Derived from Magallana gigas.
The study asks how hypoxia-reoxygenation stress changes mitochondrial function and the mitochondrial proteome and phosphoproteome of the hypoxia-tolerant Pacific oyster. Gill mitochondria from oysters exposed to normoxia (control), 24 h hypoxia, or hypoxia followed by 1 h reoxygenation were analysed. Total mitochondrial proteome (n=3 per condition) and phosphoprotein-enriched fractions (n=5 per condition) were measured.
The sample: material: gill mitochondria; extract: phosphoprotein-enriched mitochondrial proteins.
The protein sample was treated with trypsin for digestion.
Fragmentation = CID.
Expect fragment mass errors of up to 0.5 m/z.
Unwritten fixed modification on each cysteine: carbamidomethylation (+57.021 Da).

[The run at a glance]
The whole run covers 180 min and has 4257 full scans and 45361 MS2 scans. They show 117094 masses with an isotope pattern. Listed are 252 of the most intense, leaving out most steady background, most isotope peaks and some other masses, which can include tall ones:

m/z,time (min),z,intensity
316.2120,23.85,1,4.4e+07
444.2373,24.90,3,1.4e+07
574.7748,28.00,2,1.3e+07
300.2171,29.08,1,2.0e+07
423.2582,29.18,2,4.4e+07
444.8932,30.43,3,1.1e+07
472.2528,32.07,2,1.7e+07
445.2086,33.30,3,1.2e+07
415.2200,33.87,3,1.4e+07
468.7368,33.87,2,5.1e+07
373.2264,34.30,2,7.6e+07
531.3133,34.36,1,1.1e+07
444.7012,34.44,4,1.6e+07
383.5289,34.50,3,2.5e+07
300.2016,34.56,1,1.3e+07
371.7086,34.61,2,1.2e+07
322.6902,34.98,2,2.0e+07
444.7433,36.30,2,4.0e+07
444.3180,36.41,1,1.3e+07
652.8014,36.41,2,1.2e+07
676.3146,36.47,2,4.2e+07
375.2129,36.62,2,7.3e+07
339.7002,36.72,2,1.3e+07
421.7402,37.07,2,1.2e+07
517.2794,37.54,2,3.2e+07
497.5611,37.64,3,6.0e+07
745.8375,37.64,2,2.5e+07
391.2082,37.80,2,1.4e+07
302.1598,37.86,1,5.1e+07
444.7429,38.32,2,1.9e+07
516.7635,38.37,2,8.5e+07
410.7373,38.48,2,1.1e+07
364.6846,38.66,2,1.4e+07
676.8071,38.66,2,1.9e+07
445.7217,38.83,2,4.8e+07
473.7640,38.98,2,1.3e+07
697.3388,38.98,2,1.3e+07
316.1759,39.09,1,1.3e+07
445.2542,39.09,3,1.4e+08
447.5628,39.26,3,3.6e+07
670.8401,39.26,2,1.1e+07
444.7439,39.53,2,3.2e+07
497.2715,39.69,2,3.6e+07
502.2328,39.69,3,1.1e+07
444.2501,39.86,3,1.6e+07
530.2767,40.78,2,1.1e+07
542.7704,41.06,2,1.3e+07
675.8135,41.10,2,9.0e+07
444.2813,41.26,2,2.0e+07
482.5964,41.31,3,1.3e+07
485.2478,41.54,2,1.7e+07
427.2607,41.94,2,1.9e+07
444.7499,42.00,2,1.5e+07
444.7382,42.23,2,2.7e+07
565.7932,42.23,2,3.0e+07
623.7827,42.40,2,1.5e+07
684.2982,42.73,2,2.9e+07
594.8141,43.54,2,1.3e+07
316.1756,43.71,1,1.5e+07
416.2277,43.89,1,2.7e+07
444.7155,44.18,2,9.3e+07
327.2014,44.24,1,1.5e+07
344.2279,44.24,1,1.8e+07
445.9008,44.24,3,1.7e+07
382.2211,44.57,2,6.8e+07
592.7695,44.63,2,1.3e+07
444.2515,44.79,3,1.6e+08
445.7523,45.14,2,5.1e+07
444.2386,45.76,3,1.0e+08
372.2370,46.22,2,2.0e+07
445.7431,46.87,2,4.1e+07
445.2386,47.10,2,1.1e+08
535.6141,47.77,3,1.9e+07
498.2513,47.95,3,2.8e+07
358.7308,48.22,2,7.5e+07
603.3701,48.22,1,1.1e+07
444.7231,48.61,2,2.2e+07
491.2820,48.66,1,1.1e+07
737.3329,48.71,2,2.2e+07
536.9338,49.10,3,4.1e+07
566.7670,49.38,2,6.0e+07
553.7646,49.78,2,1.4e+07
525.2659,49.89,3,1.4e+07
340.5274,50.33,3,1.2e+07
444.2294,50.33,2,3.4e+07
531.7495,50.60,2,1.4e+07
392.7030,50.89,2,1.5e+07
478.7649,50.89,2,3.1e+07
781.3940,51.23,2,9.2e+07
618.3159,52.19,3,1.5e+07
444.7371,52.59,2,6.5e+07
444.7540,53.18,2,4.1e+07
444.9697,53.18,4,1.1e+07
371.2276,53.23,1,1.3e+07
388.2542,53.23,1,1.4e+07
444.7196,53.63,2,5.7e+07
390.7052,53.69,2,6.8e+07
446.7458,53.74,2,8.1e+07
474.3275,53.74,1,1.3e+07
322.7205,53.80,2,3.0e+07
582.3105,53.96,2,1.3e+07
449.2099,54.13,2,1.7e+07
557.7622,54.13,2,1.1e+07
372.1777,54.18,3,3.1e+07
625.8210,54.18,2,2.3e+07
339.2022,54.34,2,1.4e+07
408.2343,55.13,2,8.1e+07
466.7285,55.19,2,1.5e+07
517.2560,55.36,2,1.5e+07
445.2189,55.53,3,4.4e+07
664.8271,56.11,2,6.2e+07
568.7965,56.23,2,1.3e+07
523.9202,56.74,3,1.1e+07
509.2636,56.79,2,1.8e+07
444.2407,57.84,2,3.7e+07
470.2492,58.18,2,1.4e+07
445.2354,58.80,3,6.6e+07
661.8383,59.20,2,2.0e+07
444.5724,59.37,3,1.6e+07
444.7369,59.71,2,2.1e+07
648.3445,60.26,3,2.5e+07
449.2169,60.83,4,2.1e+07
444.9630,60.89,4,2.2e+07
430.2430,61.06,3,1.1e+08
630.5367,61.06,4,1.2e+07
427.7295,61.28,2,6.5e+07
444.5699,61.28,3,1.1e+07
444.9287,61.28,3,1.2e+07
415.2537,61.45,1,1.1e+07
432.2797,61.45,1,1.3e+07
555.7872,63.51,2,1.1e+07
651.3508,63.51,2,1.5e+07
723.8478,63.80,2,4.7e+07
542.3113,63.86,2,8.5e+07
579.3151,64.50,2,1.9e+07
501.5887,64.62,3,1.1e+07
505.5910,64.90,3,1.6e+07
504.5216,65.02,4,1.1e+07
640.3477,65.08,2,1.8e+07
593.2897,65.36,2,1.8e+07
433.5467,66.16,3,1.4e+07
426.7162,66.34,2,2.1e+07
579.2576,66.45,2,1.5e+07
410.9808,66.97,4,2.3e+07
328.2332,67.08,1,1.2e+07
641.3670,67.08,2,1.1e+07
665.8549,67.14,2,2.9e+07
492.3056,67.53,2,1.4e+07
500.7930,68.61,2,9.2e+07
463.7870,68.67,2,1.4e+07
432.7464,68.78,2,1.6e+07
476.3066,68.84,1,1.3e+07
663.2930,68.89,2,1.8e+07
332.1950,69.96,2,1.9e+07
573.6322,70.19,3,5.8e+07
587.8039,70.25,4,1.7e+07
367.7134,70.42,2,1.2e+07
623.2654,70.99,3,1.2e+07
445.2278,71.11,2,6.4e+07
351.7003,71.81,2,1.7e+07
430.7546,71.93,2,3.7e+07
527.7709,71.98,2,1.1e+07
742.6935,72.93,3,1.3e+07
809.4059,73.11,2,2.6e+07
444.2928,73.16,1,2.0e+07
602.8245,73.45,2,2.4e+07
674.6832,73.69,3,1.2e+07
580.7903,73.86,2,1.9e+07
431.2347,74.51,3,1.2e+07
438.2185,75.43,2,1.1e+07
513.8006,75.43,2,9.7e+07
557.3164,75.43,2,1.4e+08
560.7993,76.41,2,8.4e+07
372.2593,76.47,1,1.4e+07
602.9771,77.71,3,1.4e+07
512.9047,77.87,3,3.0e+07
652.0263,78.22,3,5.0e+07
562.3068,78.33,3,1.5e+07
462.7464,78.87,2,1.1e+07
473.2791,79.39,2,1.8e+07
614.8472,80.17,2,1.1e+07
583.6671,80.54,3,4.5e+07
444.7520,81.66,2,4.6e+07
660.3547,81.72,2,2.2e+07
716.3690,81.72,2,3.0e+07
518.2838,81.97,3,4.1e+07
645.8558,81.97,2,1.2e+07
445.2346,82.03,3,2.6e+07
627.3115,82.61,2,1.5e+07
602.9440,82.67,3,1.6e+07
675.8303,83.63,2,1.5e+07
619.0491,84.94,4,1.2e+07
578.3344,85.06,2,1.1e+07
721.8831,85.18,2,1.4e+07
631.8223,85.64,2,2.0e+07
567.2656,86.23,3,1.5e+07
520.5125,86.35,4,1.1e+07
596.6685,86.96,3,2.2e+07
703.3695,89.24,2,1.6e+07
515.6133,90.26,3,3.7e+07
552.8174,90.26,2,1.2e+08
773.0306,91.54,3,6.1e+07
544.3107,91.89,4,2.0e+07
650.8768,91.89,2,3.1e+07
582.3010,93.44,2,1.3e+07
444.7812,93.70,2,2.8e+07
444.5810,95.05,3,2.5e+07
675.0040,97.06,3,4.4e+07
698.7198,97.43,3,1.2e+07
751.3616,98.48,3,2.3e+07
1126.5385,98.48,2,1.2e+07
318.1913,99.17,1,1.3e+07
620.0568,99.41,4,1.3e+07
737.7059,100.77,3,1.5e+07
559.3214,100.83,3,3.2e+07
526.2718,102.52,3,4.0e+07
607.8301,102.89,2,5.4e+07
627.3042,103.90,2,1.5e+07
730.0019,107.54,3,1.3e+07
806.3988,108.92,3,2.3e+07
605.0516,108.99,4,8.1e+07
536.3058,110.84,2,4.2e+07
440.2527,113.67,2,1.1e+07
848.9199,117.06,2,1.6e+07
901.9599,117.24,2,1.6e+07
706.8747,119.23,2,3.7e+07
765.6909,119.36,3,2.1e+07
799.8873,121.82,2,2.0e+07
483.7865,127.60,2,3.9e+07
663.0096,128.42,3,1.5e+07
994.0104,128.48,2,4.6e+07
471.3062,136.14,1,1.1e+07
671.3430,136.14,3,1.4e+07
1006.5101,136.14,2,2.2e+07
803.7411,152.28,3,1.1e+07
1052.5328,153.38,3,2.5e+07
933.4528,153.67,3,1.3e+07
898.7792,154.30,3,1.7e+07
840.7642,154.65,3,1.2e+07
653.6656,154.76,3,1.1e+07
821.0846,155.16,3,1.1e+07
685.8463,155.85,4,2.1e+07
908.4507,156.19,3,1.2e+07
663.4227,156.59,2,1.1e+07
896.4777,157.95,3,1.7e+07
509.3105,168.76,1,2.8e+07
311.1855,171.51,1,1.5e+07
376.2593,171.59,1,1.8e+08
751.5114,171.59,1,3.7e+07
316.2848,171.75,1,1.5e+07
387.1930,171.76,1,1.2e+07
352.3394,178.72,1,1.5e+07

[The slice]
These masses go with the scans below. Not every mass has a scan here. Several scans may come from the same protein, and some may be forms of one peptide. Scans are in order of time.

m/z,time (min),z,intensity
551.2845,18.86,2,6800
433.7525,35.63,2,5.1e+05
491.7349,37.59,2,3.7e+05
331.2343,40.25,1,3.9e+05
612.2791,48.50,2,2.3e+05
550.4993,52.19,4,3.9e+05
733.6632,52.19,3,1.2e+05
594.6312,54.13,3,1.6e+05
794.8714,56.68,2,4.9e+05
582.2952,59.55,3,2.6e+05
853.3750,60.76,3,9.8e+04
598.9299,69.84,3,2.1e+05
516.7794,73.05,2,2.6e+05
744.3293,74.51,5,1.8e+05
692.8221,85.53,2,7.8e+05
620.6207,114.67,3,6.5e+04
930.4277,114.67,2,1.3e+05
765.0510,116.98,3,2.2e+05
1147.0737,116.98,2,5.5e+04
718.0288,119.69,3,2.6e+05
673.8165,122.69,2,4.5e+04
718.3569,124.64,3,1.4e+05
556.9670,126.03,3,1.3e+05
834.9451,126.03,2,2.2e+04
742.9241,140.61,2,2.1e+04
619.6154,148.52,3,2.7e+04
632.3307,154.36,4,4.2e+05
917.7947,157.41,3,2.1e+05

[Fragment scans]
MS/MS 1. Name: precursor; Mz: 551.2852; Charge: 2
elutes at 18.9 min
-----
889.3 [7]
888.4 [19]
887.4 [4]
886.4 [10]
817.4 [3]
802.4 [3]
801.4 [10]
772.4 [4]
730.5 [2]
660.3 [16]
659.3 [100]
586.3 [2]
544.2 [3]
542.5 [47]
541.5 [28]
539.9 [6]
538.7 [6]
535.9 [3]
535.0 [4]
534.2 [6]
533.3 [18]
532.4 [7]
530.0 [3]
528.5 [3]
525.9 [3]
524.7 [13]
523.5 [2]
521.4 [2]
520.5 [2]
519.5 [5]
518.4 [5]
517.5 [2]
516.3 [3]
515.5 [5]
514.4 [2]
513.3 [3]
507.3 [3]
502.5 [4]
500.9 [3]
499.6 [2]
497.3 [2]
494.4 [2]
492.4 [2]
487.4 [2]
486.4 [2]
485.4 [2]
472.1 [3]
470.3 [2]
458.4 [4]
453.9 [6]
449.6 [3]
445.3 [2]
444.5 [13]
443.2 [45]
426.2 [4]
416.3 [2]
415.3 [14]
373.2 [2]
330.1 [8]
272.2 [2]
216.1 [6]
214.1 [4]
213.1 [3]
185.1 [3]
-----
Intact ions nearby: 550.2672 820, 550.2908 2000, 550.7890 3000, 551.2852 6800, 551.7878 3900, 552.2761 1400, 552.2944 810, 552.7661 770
Peak labels: {"y6": 659.3, "y7 +I": 772.4, "y8 +N": 886.4, "b2 +SQ": 216.1, "b3 +N": 330.1, "b4 +I": 443.2, "y5-H2O": 544.2, "b4-NH3": 426.2, "a4": 415.3, "parent-H2O(2+)": 542.5, "y6 iso1": 660.3, "y8 iso1": 887.4}
Proposed peptides:
1. SQNIPSTQAR (prob. 0.99)
Source protein: Wiskott-Aldrich syndrome protein (A0A8W8LK52, Magallana gigas)

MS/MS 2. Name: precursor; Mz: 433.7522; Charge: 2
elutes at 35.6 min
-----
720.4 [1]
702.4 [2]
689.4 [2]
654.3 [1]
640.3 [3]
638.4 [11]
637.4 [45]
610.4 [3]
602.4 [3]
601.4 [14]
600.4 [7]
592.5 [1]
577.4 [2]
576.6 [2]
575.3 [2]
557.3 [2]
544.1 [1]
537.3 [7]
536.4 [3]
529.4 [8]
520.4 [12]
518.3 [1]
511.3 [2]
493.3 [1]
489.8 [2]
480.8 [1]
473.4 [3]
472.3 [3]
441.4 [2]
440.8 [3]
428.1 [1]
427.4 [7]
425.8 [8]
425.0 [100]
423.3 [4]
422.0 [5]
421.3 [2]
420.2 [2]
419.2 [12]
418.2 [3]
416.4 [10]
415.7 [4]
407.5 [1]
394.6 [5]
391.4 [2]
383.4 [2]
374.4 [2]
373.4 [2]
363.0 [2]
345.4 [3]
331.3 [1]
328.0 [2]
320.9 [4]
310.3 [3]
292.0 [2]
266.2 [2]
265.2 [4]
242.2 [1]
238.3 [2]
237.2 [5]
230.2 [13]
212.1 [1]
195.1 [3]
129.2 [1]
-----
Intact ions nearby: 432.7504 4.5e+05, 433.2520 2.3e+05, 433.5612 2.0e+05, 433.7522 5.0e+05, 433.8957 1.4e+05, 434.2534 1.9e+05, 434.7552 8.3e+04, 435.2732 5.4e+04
Peak labels: {"y2 +YK": 310.3, "y4 +LI": 536.4, "y5 +T": 637.4, "b2 +TQ": 230.2, "b5 +TLI": 557.3, "b4-NH3": 427.4, "a5": 529.4, "parent-H2O(2+)": 425.0, "y5 iso1": 638.4}
Proposed peptides:
1. TQTLIYK (prob. 0.99)
Source protein: BtpA family membrane complex biogenesis protein (A0A8W8JV69, Magallana gigas)

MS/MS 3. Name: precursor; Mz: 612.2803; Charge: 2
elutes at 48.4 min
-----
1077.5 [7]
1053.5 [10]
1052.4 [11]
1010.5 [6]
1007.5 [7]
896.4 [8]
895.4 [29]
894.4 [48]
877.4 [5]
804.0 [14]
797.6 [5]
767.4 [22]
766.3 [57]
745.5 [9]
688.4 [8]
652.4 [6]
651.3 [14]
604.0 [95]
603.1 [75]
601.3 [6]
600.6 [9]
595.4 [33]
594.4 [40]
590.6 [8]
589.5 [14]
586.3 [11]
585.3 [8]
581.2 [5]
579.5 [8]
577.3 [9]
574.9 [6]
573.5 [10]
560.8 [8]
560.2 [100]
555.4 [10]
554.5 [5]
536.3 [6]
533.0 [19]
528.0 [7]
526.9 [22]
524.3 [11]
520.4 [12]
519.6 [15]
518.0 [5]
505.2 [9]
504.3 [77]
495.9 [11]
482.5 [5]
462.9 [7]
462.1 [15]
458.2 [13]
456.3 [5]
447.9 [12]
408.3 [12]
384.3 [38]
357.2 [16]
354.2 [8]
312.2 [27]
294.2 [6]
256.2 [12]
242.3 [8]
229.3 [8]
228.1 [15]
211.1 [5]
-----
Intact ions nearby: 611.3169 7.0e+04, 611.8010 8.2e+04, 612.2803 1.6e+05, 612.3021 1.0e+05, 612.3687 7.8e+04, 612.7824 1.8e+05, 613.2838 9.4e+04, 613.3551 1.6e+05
Peak labels: {"y2 +FK": 294.2, "y3 +N": 408.3, "y4 +Q": 536.3, "y5 +D": 651.3, "y6 +D": 766.3, "y7 +Q": 894.4, "y7(2+)": 447.9, "y8 +L": 1007.5, "y8(2+)": 504.3, "b4": 458.2, "b6 +DD": 688.4, "b9 +QNF": 1077.5, "y7-NH3": 877.4, "b3-H2O": 312.2, "parent-H2O(2+)": 603.1, "y5 iso1": 652.4, "y6 iso1": 767.4, "y7 iso1": 895.4}
Proposed peptides:
1. DTLQDDQNFK (prob. 0.99)
Source protein: Signal recognition particle subunit SRP68 (A0A8W8MLS8, Magallana gigas)

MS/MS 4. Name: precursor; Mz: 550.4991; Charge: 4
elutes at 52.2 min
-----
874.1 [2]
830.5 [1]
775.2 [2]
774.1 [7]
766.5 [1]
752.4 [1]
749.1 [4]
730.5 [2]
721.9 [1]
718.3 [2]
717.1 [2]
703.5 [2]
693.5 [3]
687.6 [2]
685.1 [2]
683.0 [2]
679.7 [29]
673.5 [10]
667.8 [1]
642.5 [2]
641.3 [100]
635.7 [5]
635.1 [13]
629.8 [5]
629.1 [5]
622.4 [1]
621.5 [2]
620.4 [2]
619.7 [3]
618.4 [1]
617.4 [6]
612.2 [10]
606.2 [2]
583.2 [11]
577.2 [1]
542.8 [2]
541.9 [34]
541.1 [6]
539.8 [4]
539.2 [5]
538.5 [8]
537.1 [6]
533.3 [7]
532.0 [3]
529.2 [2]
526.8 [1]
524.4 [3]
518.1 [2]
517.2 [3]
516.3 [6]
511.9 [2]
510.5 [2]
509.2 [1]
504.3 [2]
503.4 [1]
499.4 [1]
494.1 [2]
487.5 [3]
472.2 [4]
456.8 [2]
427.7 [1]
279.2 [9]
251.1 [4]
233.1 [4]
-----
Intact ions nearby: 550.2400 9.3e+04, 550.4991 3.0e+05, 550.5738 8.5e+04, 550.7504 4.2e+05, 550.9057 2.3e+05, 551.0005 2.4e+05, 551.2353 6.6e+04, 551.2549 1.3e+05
Peak labels: {"y10(2+)": 621.5, "y15(2+)": 874.1, "y17(3+) +SS": 641.3, "y18(3+) +D": 679.7, "b2 +YD": 279.2, "a2": 251.1, "y15(3+) or b11-H2O(2+)": 583.2, "b6-H2O or y17-H2O(3+)": 635.1, "b12(2+) or y18-H2O(3+)": 673.5}
Proposed peptides:
1. YDSSSISSMHSYHSLQNQK (prob. 0.99)
Source protein: Calcium-transporting ATPase (CGI_10023684, K1QZU8, Magallana gigas)

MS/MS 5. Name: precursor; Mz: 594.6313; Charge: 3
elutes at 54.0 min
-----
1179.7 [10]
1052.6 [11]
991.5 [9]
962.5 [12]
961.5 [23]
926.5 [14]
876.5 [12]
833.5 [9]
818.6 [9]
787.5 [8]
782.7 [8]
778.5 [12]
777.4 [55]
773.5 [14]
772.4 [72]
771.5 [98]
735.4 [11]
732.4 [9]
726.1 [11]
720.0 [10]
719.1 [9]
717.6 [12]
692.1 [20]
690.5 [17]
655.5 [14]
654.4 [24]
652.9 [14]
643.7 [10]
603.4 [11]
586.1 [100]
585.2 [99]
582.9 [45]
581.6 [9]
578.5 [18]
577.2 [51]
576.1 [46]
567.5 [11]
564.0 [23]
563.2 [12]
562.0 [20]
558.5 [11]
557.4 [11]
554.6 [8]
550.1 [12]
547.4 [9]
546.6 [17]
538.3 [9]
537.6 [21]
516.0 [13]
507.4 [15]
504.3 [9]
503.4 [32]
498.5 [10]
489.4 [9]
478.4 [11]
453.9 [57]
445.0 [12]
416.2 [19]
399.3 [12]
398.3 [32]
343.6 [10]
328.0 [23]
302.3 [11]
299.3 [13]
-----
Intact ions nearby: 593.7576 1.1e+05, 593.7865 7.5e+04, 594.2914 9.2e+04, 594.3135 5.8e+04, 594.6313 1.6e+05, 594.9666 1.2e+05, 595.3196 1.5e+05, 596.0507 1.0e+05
Peak labels: {"y4": 478.4, "y5 +V": 577.2, "y6 +L": 690.5, "y7 +S": 777.4, "y8 +V": 876.5, "y9 +D": 991.5, "y11 +TS": 1179.7, "b6(2+)": 302.3, "b9(2+) +TSD": 453.9, "b10(2+) +V": 503.4, "b13(2+) +SLV": 652.9, "b14(2+) +E": 717.6, "b16(2+) +MA": 818.6, "b6 or b12(2+)": 603.4, "y7 iso1": 778.5}
Proposed peptides:
1. HSAHAVTSDVSLVEMAK (prob. 0.99)
Source protein: BtpA family membrane complex biogenesis protein (A0A8W8JV69, Magallana gigas)

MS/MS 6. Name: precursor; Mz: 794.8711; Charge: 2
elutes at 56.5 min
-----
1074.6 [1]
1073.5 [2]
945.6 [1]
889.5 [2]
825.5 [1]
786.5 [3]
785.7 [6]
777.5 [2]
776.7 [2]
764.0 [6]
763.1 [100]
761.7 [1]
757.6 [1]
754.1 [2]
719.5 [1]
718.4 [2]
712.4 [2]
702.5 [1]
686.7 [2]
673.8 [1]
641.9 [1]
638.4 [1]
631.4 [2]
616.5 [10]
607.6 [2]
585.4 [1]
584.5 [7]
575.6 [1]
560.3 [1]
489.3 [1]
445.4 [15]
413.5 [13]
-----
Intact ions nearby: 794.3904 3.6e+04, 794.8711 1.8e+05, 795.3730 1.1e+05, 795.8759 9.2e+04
Peak labels: {"y8(2+)": 445.4, "y11(2+) +QVD": 616.5, "y11-H2O(2+)": 607.6}
Proposed peptides:
1. [Acetyl]-AEDQVDGLGM[Oxidation]SRPR (prob. 0.99)
Source protein: Calcium-transporting ATPase (CGI_10023684, K1QZU8, Magallana gigas)

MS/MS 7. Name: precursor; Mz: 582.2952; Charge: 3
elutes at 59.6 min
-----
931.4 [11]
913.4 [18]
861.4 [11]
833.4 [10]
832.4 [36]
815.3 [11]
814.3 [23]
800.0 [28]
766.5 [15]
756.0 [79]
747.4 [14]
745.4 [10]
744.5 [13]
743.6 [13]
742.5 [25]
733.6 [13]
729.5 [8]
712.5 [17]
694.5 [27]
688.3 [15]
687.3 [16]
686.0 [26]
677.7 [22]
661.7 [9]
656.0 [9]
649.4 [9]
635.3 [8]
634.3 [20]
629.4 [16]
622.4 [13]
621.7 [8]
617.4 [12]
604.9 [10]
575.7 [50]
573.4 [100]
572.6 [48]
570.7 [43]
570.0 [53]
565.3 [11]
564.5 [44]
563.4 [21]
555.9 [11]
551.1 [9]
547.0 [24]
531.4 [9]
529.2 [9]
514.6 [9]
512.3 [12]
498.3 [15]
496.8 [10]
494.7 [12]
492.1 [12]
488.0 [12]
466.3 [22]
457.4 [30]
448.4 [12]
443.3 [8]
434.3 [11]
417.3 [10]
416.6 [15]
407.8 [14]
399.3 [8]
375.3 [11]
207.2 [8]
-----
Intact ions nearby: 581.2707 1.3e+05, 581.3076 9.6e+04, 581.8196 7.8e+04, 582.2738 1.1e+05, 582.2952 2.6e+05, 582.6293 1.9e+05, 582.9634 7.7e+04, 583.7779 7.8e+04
Peak labels: {"y3 +LDK": 375.3, "y5 +EL": 617.4, "y7 +SQ": 832.4, "y7(2+)": 416.6, "y8 +V": 931.4, "y8(2+)": 466.3, "b7": 814.3, "b8 +V": 913.4, "b10(2+) +SQ": 564.5, "b11(2+) +E": 629.4, "b12(2+) +L": 686.0, "b13(2+) +L": 742.5, "b14(2+) +D": 800.0, "y13-H2O(2+)": 729.5, "b7(2+) or y7-H2O(2+)": 407.8, "b8(2+) or y8-H2O(2+)": 457.4, "b7 iso1": 815.3, "y7 iso1": 833.4}
Proposed peptides:
1. IRDENGEVSQELLDK (prob. 0.99)
Source protein: Calcium-transporting ATPase (CGI_10023684, K1QZU8, Magallana gigas)

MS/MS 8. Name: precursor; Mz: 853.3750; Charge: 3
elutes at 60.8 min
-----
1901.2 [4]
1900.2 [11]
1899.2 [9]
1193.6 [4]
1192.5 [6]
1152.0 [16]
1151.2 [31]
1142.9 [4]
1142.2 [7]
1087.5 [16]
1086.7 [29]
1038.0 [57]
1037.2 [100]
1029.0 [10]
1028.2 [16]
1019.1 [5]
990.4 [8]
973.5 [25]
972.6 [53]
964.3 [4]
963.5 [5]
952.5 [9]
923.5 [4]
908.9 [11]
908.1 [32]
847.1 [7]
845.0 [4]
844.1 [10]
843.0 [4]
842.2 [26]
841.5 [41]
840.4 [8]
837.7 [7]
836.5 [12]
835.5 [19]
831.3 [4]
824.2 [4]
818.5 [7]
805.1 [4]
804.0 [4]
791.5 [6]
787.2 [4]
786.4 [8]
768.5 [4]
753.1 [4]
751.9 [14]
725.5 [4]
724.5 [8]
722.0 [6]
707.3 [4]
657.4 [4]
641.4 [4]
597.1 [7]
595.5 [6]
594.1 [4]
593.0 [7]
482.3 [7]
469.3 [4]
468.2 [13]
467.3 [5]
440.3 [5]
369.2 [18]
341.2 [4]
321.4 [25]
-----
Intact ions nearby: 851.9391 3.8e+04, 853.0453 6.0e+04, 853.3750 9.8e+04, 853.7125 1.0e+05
Peak labels: {"y6": 641.4, "y6(2+)": 321.4, "y11(2+)": 593.0, "y12(2+) +E": 657.4, "y13(2+) +E": 722.0, "y14(2+) +E": 786.4, "y16(2+) +DQ": 908.1, "y17(2+) +E": 972.6, "y18(2+) +E": 1037.2, "y19(2+) +V": 1086.7, "y20(2+) +E": 1151.2, "b21(2+)": 1192.5, "y4-H2O": 467.3, "y17-H2O(2+)": 963.5, "y18-H2O(2+)": 1028.2, "b3-H2O": 369.2, "b5-H2O": 597.1, "a7": 831.3, "b4-H2O or y4-NH3": 468.2, "y15-H2O(2+) or b7-H2O": 841.5, "b7-NH3 or y15-NH3(2+)": 842.2}
Proposed peptides:
1. Q[Deamidated]QEVEEDQEEEAEEVDGVPGRR (prob. 0.50)
2. QQ[Deamidated]EVEEDQEEEAEEVDGVPGRR (prob. 0.35)
3. QQEVEEDQ[Deamidated]EEEAEEVDGVPGRR (prob. 0.05)
Source protein: Calcium-transporting ATPase (CGI_10023684, K1QZU8, Magallana gigas)

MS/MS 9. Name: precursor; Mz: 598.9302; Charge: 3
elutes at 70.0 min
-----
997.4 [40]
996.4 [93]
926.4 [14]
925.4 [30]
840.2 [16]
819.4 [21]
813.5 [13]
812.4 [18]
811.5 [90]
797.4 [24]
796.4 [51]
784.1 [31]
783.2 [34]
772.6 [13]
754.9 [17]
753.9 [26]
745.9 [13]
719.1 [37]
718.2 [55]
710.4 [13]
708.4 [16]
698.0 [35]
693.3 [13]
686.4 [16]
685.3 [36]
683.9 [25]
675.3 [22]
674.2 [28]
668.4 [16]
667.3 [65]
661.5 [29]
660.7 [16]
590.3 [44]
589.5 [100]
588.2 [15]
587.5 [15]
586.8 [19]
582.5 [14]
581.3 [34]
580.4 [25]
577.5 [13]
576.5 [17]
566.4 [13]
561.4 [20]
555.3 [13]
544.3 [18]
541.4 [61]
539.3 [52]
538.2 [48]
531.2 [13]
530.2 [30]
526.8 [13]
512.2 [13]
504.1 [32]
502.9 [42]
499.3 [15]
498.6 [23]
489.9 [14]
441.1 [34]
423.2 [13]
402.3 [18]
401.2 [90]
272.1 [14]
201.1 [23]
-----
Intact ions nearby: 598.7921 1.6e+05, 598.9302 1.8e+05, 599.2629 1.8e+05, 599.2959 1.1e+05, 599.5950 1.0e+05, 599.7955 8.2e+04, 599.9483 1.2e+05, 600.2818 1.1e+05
Peak labels: {"y3 +PER": 401.2, "y3(2+)": 201.1, "y4 +H": 538.2, "y5 +F": 685.3, "y8(2+) +TYQ": 539.3, "y10(2+) +KD": 660.7, "y10(3+)": 441.1, "y12(2+) +AD": 753.9, "y12(3+)": 502.9, "y13(2+) +D": 811.5, "y13(3+)": 541.4, "b7": 819.4, "b11(2+)": 698.0, "b6 or y11(2+)": 718.2, "y3 iso1": 402.3, "y5 iso1": 686.4}
Proposed peptides:
1. [Acetyl]-MDADKDTYQFHPER (prob. 0.99)
Source protein: DNA-directed RNA polymerases I and III subunit RPAC2 (CGI_10016261, K1QKY4, Magallana gigas)

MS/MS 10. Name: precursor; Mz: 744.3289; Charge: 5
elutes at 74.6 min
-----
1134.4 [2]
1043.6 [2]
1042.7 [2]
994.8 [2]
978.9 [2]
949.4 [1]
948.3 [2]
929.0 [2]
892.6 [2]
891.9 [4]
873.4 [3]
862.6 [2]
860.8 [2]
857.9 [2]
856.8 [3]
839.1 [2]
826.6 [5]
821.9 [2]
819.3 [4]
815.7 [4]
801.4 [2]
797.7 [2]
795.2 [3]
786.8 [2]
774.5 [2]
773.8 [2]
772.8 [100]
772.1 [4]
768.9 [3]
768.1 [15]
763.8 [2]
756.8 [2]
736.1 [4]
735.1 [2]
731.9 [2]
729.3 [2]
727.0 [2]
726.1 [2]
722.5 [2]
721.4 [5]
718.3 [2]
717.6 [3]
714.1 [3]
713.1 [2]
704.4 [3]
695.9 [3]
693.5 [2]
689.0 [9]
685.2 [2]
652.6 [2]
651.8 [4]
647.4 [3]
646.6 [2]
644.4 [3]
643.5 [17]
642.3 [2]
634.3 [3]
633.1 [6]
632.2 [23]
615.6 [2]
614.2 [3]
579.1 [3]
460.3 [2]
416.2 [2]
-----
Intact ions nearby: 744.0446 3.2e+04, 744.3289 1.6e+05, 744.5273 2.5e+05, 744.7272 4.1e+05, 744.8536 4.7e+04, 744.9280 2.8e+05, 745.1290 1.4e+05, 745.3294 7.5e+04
Peak labels: {"y4": 460.3, "y6 +ED": 704.4, "y7 +D": 819.3, "y8 +E": 948.3, "b5": 632.2, "b5 iso1": 633.1, "y8 iso1": 949.4}
Proposed peptides:
1. DYHTDPSTKTEDNEEVIKDNHDWEDEDSVVR (prob. 0.99)
Source protein: Calcium-transporting ATPase (CGI_10023684, K1QZU8, Magallana gigas)

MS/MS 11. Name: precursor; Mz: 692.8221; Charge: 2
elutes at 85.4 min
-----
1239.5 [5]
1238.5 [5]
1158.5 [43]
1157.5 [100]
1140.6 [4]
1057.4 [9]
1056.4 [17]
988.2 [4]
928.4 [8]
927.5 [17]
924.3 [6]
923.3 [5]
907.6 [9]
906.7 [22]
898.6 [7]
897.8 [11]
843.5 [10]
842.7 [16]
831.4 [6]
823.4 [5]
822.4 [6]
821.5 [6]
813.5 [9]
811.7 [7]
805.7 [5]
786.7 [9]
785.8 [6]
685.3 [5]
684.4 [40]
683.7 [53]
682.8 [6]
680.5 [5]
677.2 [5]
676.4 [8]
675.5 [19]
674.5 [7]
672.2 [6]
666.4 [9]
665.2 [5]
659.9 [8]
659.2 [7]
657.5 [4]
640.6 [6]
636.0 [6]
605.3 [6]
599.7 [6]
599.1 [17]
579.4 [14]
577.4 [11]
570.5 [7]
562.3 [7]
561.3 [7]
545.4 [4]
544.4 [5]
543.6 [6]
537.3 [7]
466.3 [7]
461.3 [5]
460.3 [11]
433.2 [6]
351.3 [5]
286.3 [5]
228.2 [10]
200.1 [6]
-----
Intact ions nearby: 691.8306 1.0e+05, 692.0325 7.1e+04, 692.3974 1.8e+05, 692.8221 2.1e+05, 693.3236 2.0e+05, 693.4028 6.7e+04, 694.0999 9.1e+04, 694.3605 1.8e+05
Peak labels: {"y3 +GFK": 351.3, "y4 +D": 466.3, "y5 +A": 537.3, "y7 +EF": 813.5, "y8 +N": 927.5, "y9 +E": 1056.4, "y10 +T": 1157.5, "y10(2+)": 579.4, "y11(2+) +I": 636.0, "b2 +NI": 228.2, "b11": 1238.5, "y6-H2O": 666.4, "y10-NH3": 1140.6, "b7-NH3": 831.4, "a2": 200.1, "a5": 544.4, "parent-H2O(2+)": 683.7, "y8 iso1": 928.4, "y9 iso1": 1057.4, "y10 iso1": 1158.5}
Proposed peptides:
1. NITENEFADGFK (prob. 0.99)
Source protein: Sarcoplasmic calcium-binding protein (CGI_10006146, K1QVZ9, Magallana gigas)

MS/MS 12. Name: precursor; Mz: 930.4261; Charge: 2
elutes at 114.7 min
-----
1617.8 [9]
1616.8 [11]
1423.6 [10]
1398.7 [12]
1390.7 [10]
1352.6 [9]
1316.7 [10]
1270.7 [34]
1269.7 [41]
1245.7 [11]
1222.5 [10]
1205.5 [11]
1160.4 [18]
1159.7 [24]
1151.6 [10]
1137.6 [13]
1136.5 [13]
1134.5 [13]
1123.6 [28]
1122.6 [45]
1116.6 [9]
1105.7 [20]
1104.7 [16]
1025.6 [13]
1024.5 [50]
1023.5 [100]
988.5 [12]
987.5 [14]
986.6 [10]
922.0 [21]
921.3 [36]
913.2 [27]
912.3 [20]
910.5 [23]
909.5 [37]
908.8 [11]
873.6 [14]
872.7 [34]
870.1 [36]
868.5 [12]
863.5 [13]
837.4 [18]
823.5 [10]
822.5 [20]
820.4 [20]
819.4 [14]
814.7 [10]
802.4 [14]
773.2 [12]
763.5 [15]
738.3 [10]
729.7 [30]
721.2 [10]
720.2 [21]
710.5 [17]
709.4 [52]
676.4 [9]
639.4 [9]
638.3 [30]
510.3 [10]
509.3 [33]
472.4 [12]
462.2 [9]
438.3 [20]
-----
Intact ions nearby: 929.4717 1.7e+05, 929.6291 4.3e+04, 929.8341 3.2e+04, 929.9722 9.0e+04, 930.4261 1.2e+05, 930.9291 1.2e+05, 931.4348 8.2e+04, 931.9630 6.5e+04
Peak labels: {"y3 +YQK": 438.3, "y4 +A": 509.3, "y5 +E": 638.3, "y6 +A": 709.4, "y7 +L": 822.5, "y8 +S": 909.5, "y9 +N": 1023.5, "y10 +V": 1122.6, "y11 +F": 1269.7, "y12 +E": 1398.7, "y14(2+) +ND": 814.7, "b4": 462.2, "b6 +EF": 738.3, "b7 +V": 837.4, "b10 +NSL": 1151.6, "b11 +A": 1222.5, "y10-H2O": 1104.7, "b7-H2O": 819.4, "b7-NH3": 820.4, "b10-NH3": 1134.5, "b11-NH3": 1205.5, "parent-H2O(2+)": 921.3, "y4 iso1": 510.3, "y5 iso1": 639.4, "y6 iso1": 710.5, "y7 iso1": 823.5, "y8 iso1": 910.5, "y9 iso1": 1024.5, "y10 iso1": 1123.6, "y11 iso1": 1270.7}
Proposed peptides:
1. MTNDEFVNSLAEAYQK (prob. 0.99)
Source protein: Sarcoplasmic calcium-binding protein (CGI_10006146, K1QVZ9, Magallana gigas)

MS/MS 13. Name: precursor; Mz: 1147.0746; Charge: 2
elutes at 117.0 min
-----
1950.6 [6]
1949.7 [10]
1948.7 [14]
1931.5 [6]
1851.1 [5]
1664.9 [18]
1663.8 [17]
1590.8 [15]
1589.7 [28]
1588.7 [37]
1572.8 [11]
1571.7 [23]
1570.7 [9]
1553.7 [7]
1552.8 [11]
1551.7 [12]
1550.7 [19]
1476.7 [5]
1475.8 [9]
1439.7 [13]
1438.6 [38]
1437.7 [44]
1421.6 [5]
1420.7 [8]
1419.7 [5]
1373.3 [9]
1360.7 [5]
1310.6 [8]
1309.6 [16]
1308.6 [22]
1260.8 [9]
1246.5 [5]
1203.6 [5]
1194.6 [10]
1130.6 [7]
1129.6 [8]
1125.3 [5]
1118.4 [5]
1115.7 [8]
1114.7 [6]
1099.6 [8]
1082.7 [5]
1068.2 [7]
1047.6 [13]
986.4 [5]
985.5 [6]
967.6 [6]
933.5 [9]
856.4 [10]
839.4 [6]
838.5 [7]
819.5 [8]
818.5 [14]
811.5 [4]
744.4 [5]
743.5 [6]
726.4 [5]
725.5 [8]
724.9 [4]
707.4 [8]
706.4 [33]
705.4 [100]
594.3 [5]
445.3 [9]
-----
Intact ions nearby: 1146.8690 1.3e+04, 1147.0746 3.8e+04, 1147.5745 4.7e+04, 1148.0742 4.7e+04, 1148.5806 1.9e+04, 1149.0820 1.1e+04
Peak labels: {"y4": 445.3, "y6 +PY": 705.4, "y7 +L": 818.5, "y8 +D": 933.5, "y9 +N": 1047.6, "y10 +M[Oxidation]": 1194.6, "y11 +N": 1308.6, "y12 +E": 1437.7, "y13 +I": 1550.7, "y14 +L": 1663.8, "y19(2+)": 1068.2, "b8": 743.5, "b9 +I": 856.4, "b10 +E": 985.5, "b11 +N": 1099.6, "b12 +M[Oxidation]": 1246.5, "b13 +N": 1360.7, "b14 +D": 1475.8, "b15 +L": 1588.7, "y12-H2O": 1419.7, "y12-NH3": 1420.7, "b8-H2O": 725.5, "b9-H2O": 838.5, "b10-H2O": 967.6, "b11-NH3": 1082.7, "b15-H2O": 1570.7, "b15-NH3": 1571.7, "y6 iso1": 706.4, "y7 iso1": 819.5, "y11 iso1": 1309.6, "y12-NH3 iso1": 1421.6, "y12 iso1": 1438.6, "b14 iso1": 1476.7, "y13 iso1": 1551.7, "b15-NH3 iso1": 1572.8, "b15 iso1": 1589.7, "y14 iso1": 1664.9}
Proposed peptides:
1. SAGVDSILIENM[Oxidation]NDLPYVQAK (prob. 0.99)
Source protein: BtpA family membrane complex biogenesis protein (A0A8W8JV69, Magallana gigas)

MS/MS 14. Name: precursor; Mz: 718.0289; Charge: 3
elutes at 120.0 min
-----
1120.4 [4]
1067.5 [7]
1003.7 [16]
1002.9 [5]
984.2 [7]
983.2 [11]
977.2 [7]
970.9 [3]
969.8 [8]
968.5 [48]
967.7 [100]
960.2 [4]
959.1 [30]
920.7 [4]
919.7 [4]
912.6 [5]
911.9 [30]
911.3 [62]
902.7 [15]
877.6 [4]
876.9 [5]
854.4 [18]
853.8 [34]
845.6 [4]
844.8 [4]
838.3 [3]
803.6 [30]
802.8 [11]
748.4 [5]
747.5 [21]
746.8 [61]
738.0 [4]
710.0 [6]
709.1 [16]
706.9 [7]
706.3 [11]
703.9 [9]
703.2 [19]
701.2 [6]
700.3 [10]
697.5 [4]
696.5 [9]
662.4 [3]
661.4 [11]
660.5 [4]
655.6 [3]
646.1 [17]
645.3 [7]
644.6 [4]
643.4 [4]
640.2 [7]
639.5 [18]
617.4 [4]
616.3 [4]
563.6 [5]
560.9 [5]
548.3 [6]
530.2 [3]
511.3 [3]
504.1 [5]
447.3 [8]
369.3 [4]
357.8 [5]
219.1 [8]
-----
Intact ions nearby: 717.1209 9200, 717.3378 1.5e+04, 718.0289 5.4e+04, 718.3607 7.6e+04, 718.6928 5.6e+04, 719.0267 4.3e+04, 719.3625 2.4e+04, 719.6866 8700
Peak labels: {"y7": 877.6, "y9 +NE": 1120.4, "y9(2+)": 560.9, "y11(2+) +GL": 646.1, "y12(2+) +N": 703.2, "y13(2+) +S": 746.8, "y14(2+) +L": 802.8, "y15(2+) +T": 853.8, "y16(2+) +D": 911.3, "y17(2+) +L": 967.7, "b2 +FA": 219.1, "b4 +LD": 447.3, "b5 +T": 548.3, "b6 +L": 661.4, "b18(2+)": 1003.7, "y6-H2O": 696.5, "b6-H2O": 643.4, "b6 iso1": 662.4, "y6-H2O iso1": 697.5}
Proposed peptides:
1. FALDTLSNGLNEYPLYHGK (prob. 0.99)
Source protein: BtpA family membrane complex biogenesis protein (A0A8W8JV69, Magallana gigas)

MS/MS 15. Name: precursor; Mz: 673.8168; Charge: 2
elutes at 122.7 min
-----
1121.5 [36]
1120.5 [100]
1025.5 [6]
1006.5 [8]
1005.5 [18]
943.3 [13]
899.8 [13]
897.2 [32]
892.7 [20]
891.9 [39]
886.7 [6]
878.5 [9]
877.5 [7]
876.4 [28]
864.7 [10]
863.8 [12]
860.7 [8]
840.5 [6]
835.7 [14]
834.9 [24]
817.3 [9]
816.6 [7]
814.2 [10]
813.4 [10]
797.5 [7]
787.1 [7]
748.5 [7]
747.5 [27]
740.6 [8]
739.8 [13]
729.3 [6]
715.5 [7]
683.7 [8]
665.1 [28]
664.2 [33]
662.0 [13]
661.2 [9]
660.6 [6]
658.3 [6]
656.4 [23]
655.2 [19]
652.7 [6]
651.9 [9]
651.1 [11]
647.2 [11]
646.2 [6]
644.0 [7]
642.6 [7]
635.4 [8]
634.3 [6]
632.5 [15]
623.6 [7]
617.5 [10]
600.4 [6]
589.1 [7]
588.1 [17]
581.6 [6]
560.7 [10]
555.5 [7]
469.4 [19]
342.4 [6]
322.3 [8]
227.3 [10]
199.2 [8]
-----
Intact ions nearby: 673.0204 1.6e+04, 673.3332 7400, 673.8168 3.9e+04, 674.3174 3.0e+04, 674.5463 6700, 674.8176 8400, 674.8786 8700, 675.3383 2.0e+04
Peak labels: {"y2 +FR": 322.3, "y3 +F": 469.4, "y4 +Y": 632.5, "y5 +D": 747.5, "y6 +E": 876.4, "y7 +E": 1005.5, "y8 +D": 1120.5, "y9(2+) +L": 617.5, "b2 +LL": 227.3, "b3 +D": 342.4, "b5 +EE": 600.4, "b6 +D": 715.5, "b7 +Y": 878.5, "b8 +F": 1025.5, "a2": 199.2, "y5 iso1": 748.5, "y6 iso1": 877.5, "y7 iso1": 1006.5, "y8 iso1": 1121.5}
Proposed peptides:
1. LLDEEDYFFR (prob. 0.99)
Source protein: Putative cytochrome P450 CYP44 (CGI_10019908, K1QHV0, Magallana gigas)

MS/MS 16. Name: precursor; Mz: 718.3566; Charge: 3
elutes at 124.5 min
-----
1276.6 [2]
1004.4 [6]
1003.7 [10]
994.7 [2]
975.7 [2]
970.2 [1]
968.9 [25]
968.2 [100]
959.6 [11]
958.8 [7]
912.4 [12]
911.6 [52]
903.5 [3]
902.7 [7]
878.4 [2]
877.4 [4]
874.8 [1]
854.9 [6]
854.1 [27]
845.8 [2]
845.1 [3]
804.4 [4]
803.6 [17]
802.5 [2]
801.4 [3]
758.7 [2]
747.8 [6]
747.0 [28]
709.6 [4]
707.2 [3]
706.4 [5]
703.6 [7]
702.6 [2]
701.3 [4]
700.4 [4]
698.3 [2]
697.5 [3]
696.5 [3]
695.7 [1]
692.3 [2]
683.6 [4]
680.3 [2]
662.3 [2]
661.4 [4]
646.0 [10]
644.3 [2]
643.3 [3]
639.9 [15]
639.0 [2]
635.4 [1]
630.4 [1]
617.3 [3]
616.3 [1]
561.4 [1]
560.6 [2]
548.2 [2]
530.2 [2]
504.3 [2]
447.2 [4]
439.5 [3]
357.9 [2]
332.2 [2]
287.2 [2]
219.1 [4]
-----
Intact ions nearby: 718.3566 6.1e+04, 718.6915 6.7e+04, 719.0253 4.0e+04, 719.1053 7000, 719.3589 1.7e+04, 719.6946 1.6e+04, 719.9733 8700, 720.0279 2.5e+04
Compared with scan 14, this peptide measures about 0.98 Da heavier. The peaks in common include scan 14's b4, b6, y7, y12(2+), y13(2+), y15(2+), y16(2+) and y17(2+).
Peak labels: {"y4": 504.3, "y7 +YPL": 877.4, "y7(2+)": 439.5, "y12(2+)": 703.6, "y13(2+) +S": 747.0, "y14(2+) +L": 803.6, "y15(2+) +T": 854.1, "y16(2+) +D": 911.6, "y17(2+) +L": 968.2, "y18(2+) +A": 1003.7, "b2 +FA": 219.1, "b3 +L": 332.2, "b4 +D": 447.2, "b6 +TL": 661.4, "b12": 1276.6, "b12(2+)": 639.0, "y6-H2O": 696.5, "y17-H2O(3+)": 639.9, "b6-H2O": 643.3, "y11(2+) or y17(3+)": 646.0, "b6 iso1": 662.3, "y7 iso1": 878.4}
Proposed peptides:
1. FALDTLSN[Deamidated]GLNEYPLYHGK (prob. 0.90)
Source protein: BtpA family membrane complex biogenesis protein (A0A8W8JV69, Magallana gigas)

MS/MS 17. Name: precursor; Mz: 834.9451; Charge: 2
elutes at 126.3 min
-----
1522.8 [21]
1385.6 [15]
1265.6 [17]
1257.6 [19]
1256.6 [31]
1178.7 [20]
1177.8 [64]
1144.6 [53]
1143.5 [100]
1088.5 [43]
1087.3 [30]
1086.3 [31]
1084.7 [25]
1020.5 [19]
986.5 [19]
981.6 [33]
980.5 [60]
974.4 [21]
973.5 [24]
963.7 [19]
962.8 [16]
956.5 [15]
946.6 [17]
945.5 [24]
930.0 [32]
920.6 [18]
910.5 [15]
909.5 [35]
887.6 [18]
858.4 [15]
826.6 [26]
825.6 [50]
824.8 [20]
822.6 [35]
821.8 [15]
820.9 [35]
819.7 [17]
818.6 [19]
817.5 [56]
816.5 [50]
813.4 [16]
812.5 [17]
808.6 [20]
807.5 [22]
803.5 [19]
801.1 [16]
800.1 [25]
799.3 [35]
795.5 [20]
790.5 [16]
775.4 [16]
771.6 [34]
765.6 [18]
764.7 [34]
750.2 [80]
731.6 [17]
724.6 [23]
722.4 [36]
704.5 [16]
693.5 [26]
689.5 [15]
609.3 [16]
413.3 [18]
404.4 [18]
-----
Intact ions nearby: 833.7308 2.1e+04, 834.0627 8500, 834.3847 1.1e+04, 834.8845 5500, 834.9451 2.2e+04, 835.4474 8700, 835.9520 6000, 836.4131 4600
Peak labels: {"y3 +KEK": 404.4, "y6 +YLD": 795.5, "y7 +N": 909.5, "y8 +A": 980.5, "y9 +Y": 1143.5, "y10 +I": 1256.6, "y11 +E": 1385.6, "y11(2+)": 693.5, "y12(2+) +L": 750.2, "b4": 413.3, "b6 +IY": 689.5, "b11": 1265.6, "b13 +KE": 1522.8, "b9-NH3": 1020.5, "parent-H2O(2+)": 825.6, "y7 iso1": 910.5, "y8 iso1": 981.6, "y9 iso1": 1144.6, "y10 iso1": 1257.6}
Proposed peptides:
1. GILEIYANYLDKEK (prob. 0.99)
Source protein: BtpA family membrane complex biogenesis protein (A0A8W8JV69, Magallana gigas)

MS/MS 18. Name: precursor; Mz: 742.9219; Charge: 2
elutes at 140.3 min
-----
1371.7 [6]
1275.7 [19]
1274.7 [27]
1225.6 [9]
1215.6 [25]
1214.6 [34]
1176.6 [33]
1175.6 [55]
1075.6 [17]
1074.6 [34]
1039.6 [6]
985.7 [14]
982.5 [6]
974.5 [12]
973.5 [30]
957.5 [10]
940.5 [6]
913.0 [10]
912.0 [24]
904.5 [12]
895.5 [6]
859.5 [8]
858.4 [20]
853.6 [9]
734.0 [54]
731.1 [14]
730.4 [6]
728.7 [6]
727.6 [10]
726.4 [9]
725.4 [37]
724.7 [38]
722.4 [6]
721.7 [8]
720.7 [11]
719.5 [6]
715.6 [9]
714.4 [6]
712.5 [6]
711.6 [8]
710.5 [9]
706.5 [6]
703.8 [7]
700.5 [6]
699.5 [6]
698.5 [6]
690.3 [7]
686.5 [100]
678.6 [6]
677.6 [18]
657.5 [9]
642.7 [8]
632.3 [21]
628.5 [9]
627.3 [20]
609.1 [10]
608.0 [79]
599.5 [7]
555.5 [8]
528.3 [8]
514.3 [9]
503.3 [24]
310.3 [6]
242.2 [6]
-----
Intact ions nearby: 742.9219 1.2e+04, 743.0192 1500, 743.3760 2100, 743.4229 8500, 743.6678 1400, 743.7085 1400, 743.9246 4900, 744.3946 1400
Peak labels: {"y4": 503.3, "y5 +E": 632.3, "y7 +II": 858.4, "y8 +D": 973.5, "y9 +T": 1074.6, "y10 +T": 1175.6, "y11 +V": 1274.7, "y12 +P": 1371.7, "y12(2+)": 686.5, "b3 +LPV": 310.3, "b6 +TTD": 627.3, "b8 +II": 853.6, "b9 +E": 982.5, "b10 +G": 1039.6, "b11 +W": 1225.6, "y2-H2O": 242.2, "y12-H2O(2+)": 677.6, "b7-H2O": 722.4, "parent-H2O(2+)": 734.0, "b6 iso1": 628.5, "y7 iso1": 859.5, "y8 iso1": 974.5, "y9 iso1": 1075.6, "y10 iso1": 1176.6, "y11 iso1": 1275.7}
Proposed peptides:
1. LPVTTDIIEGWIK (prob. 0.99)
Source protein: Alpha-galactosidase (CGI_10028541, K1Q336, Magallana gigas)

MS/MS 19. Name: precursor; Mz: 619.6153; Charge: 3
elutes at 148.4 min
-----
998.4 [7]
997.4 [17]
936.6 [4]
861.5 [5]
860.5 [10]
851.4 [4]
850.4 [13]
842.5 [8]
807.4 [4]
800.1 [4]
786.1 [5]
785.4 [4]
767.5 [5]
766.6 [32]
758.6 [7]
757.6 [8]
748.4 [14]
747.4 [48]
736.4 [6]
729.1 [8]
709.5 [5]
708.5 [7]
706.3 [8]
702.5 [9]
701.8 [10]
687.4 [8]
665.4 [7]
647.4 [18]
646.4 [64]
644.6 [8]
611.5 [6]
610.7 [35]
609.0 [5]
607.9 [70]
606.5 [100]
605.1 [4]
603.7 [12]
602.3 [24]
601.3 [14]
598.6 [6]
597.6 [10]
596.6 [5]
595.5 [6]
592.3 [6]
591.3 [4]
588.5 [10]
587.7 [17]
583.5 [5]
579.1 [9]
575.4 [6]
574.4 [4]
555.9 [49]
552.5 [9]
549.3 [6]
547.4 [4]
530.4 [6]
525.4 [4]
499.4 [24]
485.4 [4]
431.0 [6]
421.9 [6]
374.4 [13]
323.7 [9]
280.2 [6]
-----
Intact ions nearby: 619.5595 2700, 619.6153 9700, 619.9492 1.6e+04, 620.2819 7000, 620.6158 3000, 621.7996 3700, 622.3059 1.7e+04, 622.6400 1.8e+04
Peak labels: {"y4": 549.3, "y5 +P": 646.4, "y5(2+)": 323.7, "y6 +T": 747.4, "y6(2+)": 374.4, "y7 +L": 860.5, "b5": 665.4, "b6 +A": 736.4, "b7 +N": 850.4, "b8 +F": 997.4, "b8(2+)": 499.4, "b9(2+) +L": 555.9, "b10(2+) +T": 606.5, "y9-H2O(2+)": 552.5, "y13-H2O(2+)": 766.6, "a2": 280.2, "y6 iso1": 748.4, "b7 iso1": 851.4, "y7 iso1": 861.5, "b8 iso1": 998.4}
Proposed peptides:
1. CFEDIANFLTPDMQR (prob. 0.99)
Source protein: Sarcoplasmic calcium-binding protein (CGI_10006146, K1QVZ9, Magallana gigas)

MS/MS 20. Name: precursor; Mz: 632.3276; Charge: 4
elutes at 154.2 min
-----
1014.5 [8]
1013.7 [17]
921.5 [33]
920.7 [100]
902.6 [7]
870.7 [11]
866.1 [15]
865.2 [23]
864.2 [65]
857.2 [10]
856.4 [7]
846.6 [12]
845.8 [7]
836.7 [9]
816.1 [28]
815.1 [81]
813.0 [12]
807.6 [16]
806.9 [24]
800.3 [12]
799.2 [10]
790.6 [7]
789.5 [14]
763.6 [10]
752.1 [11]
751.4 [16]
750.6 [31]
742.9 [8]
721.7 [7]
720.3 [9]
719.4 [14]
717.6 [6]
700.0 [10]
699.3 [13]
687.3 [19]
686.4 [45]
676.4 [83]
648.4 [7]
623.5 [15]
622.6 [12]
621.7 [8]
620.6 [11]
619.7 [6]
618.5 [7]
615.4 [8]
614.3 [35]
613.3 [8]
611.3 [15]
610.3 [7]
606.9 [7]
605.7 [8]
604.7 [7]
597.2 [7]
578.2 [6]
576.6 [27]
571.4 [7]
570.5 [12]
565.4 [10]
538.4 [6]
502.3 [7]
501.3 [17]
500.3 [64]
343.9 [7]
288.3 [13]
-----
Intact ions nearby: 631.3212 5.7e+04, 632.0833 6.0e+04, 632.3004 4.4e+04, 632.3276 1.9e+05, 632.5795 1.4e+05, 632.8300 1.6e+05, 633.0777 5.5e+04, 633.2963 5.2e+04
Peak labels: {"y2 +LR": 288.3, "y4 +PD": 500.3, "y5 +W": 686.4, "y11(2+)": 699.3, "y12(2+) +Q": 763.6, "y13(2+) +S": 806.9, "b10(2+)": 565.4, "b13(2+) +ELL": 742.9, "b15(2+) +DK": 864.2, "b17(3+) +IW": 676.4, "b5-H2O": 611.3, "y15(3+) or b16(3+)": 614.3, "y15(2+) or b16(2+)": 920.7, "y5 iso1": 687.3}
Proposed peptides:
1. IRDEN[Deamidated]GEVSQELLDKIWPDLR (prob. 0.75)
Source protein: Calcium-transporting ATPase (CGI_10023684, K1QZU8, Magallana gigas), if the peptide is right

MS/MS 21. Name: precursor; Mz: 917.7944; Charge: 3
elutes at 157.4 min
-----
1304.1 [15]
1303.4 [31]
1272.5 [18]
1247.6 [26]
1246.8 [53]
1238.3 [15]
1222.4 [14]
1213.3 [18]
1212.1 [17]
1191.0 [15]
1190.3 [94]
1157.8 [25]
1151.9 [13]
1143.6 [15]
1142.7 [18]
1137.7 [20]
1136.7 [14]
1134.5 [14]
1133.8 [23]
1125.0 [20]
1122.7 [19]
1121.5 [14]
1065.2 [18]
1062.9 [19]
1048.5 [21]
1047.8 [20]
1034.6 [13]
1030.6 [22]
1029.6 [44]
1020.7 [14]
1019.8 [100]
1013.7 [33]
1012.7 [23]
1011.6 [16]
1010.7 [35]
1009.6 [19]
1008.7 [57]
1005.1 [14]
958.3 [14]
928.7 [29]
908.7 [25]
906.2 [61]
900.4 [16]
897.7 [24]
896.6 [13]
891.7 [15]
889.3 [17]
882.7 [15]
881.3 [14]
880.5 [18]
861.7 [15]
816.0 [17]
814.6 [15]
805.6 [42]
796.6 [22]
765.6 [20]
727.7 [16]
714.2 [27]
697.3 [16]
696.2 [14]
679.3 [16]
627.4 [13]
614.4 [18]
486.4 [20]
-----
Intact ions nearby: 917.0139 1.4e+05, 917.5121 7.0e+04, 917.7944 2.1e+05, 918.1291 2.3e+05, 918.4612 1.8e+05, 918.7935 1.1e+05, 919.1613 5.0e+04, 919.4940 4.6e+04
Peak labels: {"y4": 486.4, "y5 +Q": 614.4, "y6 +L": 727.7, "y7 +S": 814.6, "y8 +N": 928.7, "y9 +T": 1029.6, "y10 +L": 1142.7, "y14(2+)": 816.0, "y15(2+) +Y": 897.7, "y17(2+) +PF": 1019.8, "b5": 627.4, "b6 +S": 714.2, "b8 +PF": 958.3, "b9 +Y": 1121.5, "b13(2+)": 805.6, "b19(2+)": 1133.8, "b20(2+) +I": 1190.3, "b21(2+) +L": 1246.8, "b22(2+) +L": 1303.4, "y17-H2O(2+)": 1010.7, "b6-H2O": 696.2, "y7-H2O or b13-H2O(2+)": 796.6, "y9 iso1": 1030.6, "y10 iso1": 1143.6}
Proposed peptides:
1. YFNDSSPFYQTQMLTNSLQILLK (prob. 0.99)
Source protein: BtpA family membrane complex biogenesis protein (A0A8W8JV69, Magallana gigas)

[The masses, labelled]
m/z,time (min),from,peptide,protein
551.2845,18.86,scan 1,SQNIPSTQAR,Wiskott-Aldrich syndrome protein (A0A8W8LK52)
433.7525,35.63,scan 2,TQTLIYK,BtpA family membrane complex biogenesis protein (A0A8W8JV69)
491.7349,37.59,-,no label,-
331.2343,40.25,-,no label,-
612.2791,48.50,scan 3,DTLQDDQNFK,Signal recognition particle subunit SRP68 (A0A8W8MLS8)
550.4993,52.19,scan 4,YDSSSISSMHSYHSLQNQK,Calcium-transporting ATPase (K1QZU8)
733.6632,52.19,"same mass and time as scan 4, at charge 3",YDSSSISSMHSYHSLQNQK,Calcium-transporting ATPase (K1QZU8)
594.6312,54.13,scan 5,HSAHAVTSDVSLVEMAK,BtpA family membrane complex biogenesis protein (A0A8W8JV69)
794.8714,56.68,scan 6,[Acetyl]-AEDQVDGLGM[Oxidation]SRPR,Calcium-transporting ATPase (K1QZU8)
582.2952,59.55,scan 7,IRDENGEVSQELLDK,Calcium-transporting ATPase (K1QZU8)
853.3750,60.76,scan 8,Q[Deamidated]QEVEEDQEEEAEEVDGVPGRR (site uncertain),Calcium-transporting ATPase (K1QZU8)
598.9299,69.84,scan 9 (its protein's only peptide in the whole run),[Acetyl]-MDADKDTYQFHPER,DNA-directed RNA polymerases I and III subunit RPAC2 (K1QKY4) (rests on one peptide)
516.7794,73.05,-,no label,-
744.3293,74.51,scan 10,DYHTDPSTKTEDNEEVIKDNHDWEDEDSVVR,Calcium-transporting ATPase (K1QZU8)
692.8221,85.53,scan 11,NITENEFADGFK,Sarcoplasmic calcium-binding protein (K1QVZ9)
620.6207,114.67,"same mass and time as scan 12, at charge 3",MTNDEFVNSLAEAYQK,Sarcoplasmic calcium-binding protein (K1QVZ9)
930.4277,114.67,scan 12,MTNDEFVNSLAEAYQK,Sarcoplasmic calcium-binding protein (K1QVZ9)
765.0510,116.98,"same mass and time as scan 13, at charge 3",SAGVDSILIENM[Oxidation]NDLPYVQAK,BtpA family membrane complex biogenesis protein (A0A8W8JV69)
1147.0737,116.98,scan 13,SAGVDSILIENM[Oxidation]NDLPYVQAK,BtpA family membrane complex biogenesis protein (A0A8W8JV69)
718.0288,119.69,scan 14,FALDTLSNGLNEYPLYHGK,BtpA family membrane complex biogenesis protein (A0A8W8JV69)
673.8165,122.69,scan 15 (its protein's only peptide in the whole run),LLDEEDYFFR,Putative cytochrome P450 CYP44 (K1QHV0) (rests on one peptide)
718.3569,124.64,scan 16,FALDTLSN[Deamidated]GLNEYPLYHGK,BtpA family membrane complex biogenesis protein (A0A8W8JV69)
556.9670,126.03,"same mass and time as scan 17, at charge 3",GILEIYANYLDKEK,BtpA family membrane complex biogenesis protein (A0A8W8JV69)
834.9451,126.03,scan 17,GILEIYANYLDKEK,BtpA family membrane complex biogenesis protein (A0A8W8JV69)
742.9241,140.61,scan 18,LPVTTDIIEGWIK,Alpha-galactosidase (K1Q336)
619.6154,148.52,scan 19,CFEDIANFLTPDMQR,Sarcoplasmic calcium-binding protein (K1QVZ9)
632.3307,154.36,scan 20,IRDEN[Deamidated]GEVSQELLDKIWPDLR (uncertain),"Calcium-transporting ATPase (K1QZU8), if the peptide is right"
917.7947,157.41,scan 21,YFNDSSPFYQTQMLTNSLQILLK,BtpA family membrane complex biogenesis protein (A0A8W8JV69)

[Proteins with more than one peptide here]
- Scans 2, 5, 13, 14, 16, 17 and 21: 6 peptides of BtpA family membrane complex biogenesis protein (A0A8W8JV69, Magallana gigas). These scans cover residues 10-37, 57-79, 128-141, 189-207 and 308-324 of its 431 residues.
- Scans 4, 6, 7, 8 and 10: 5 peptides of Calcium-transporting ATPase (CGI_10023684, K1QZU8, Magallana gigas). These scans cover residues 2-15, 630-660, 731-745, 1066-1087 and 1251-1269 of its 1368 residues. Scan 20 may belong here too.
- Scans 11, 12 and 19: 3 peptides of Sarcoplasmic calcium-binding protein (CGI_10006146, K1QVZ9, Magallana gigas). These scans cover residues 79-94 and 106-132 of its 188 residues.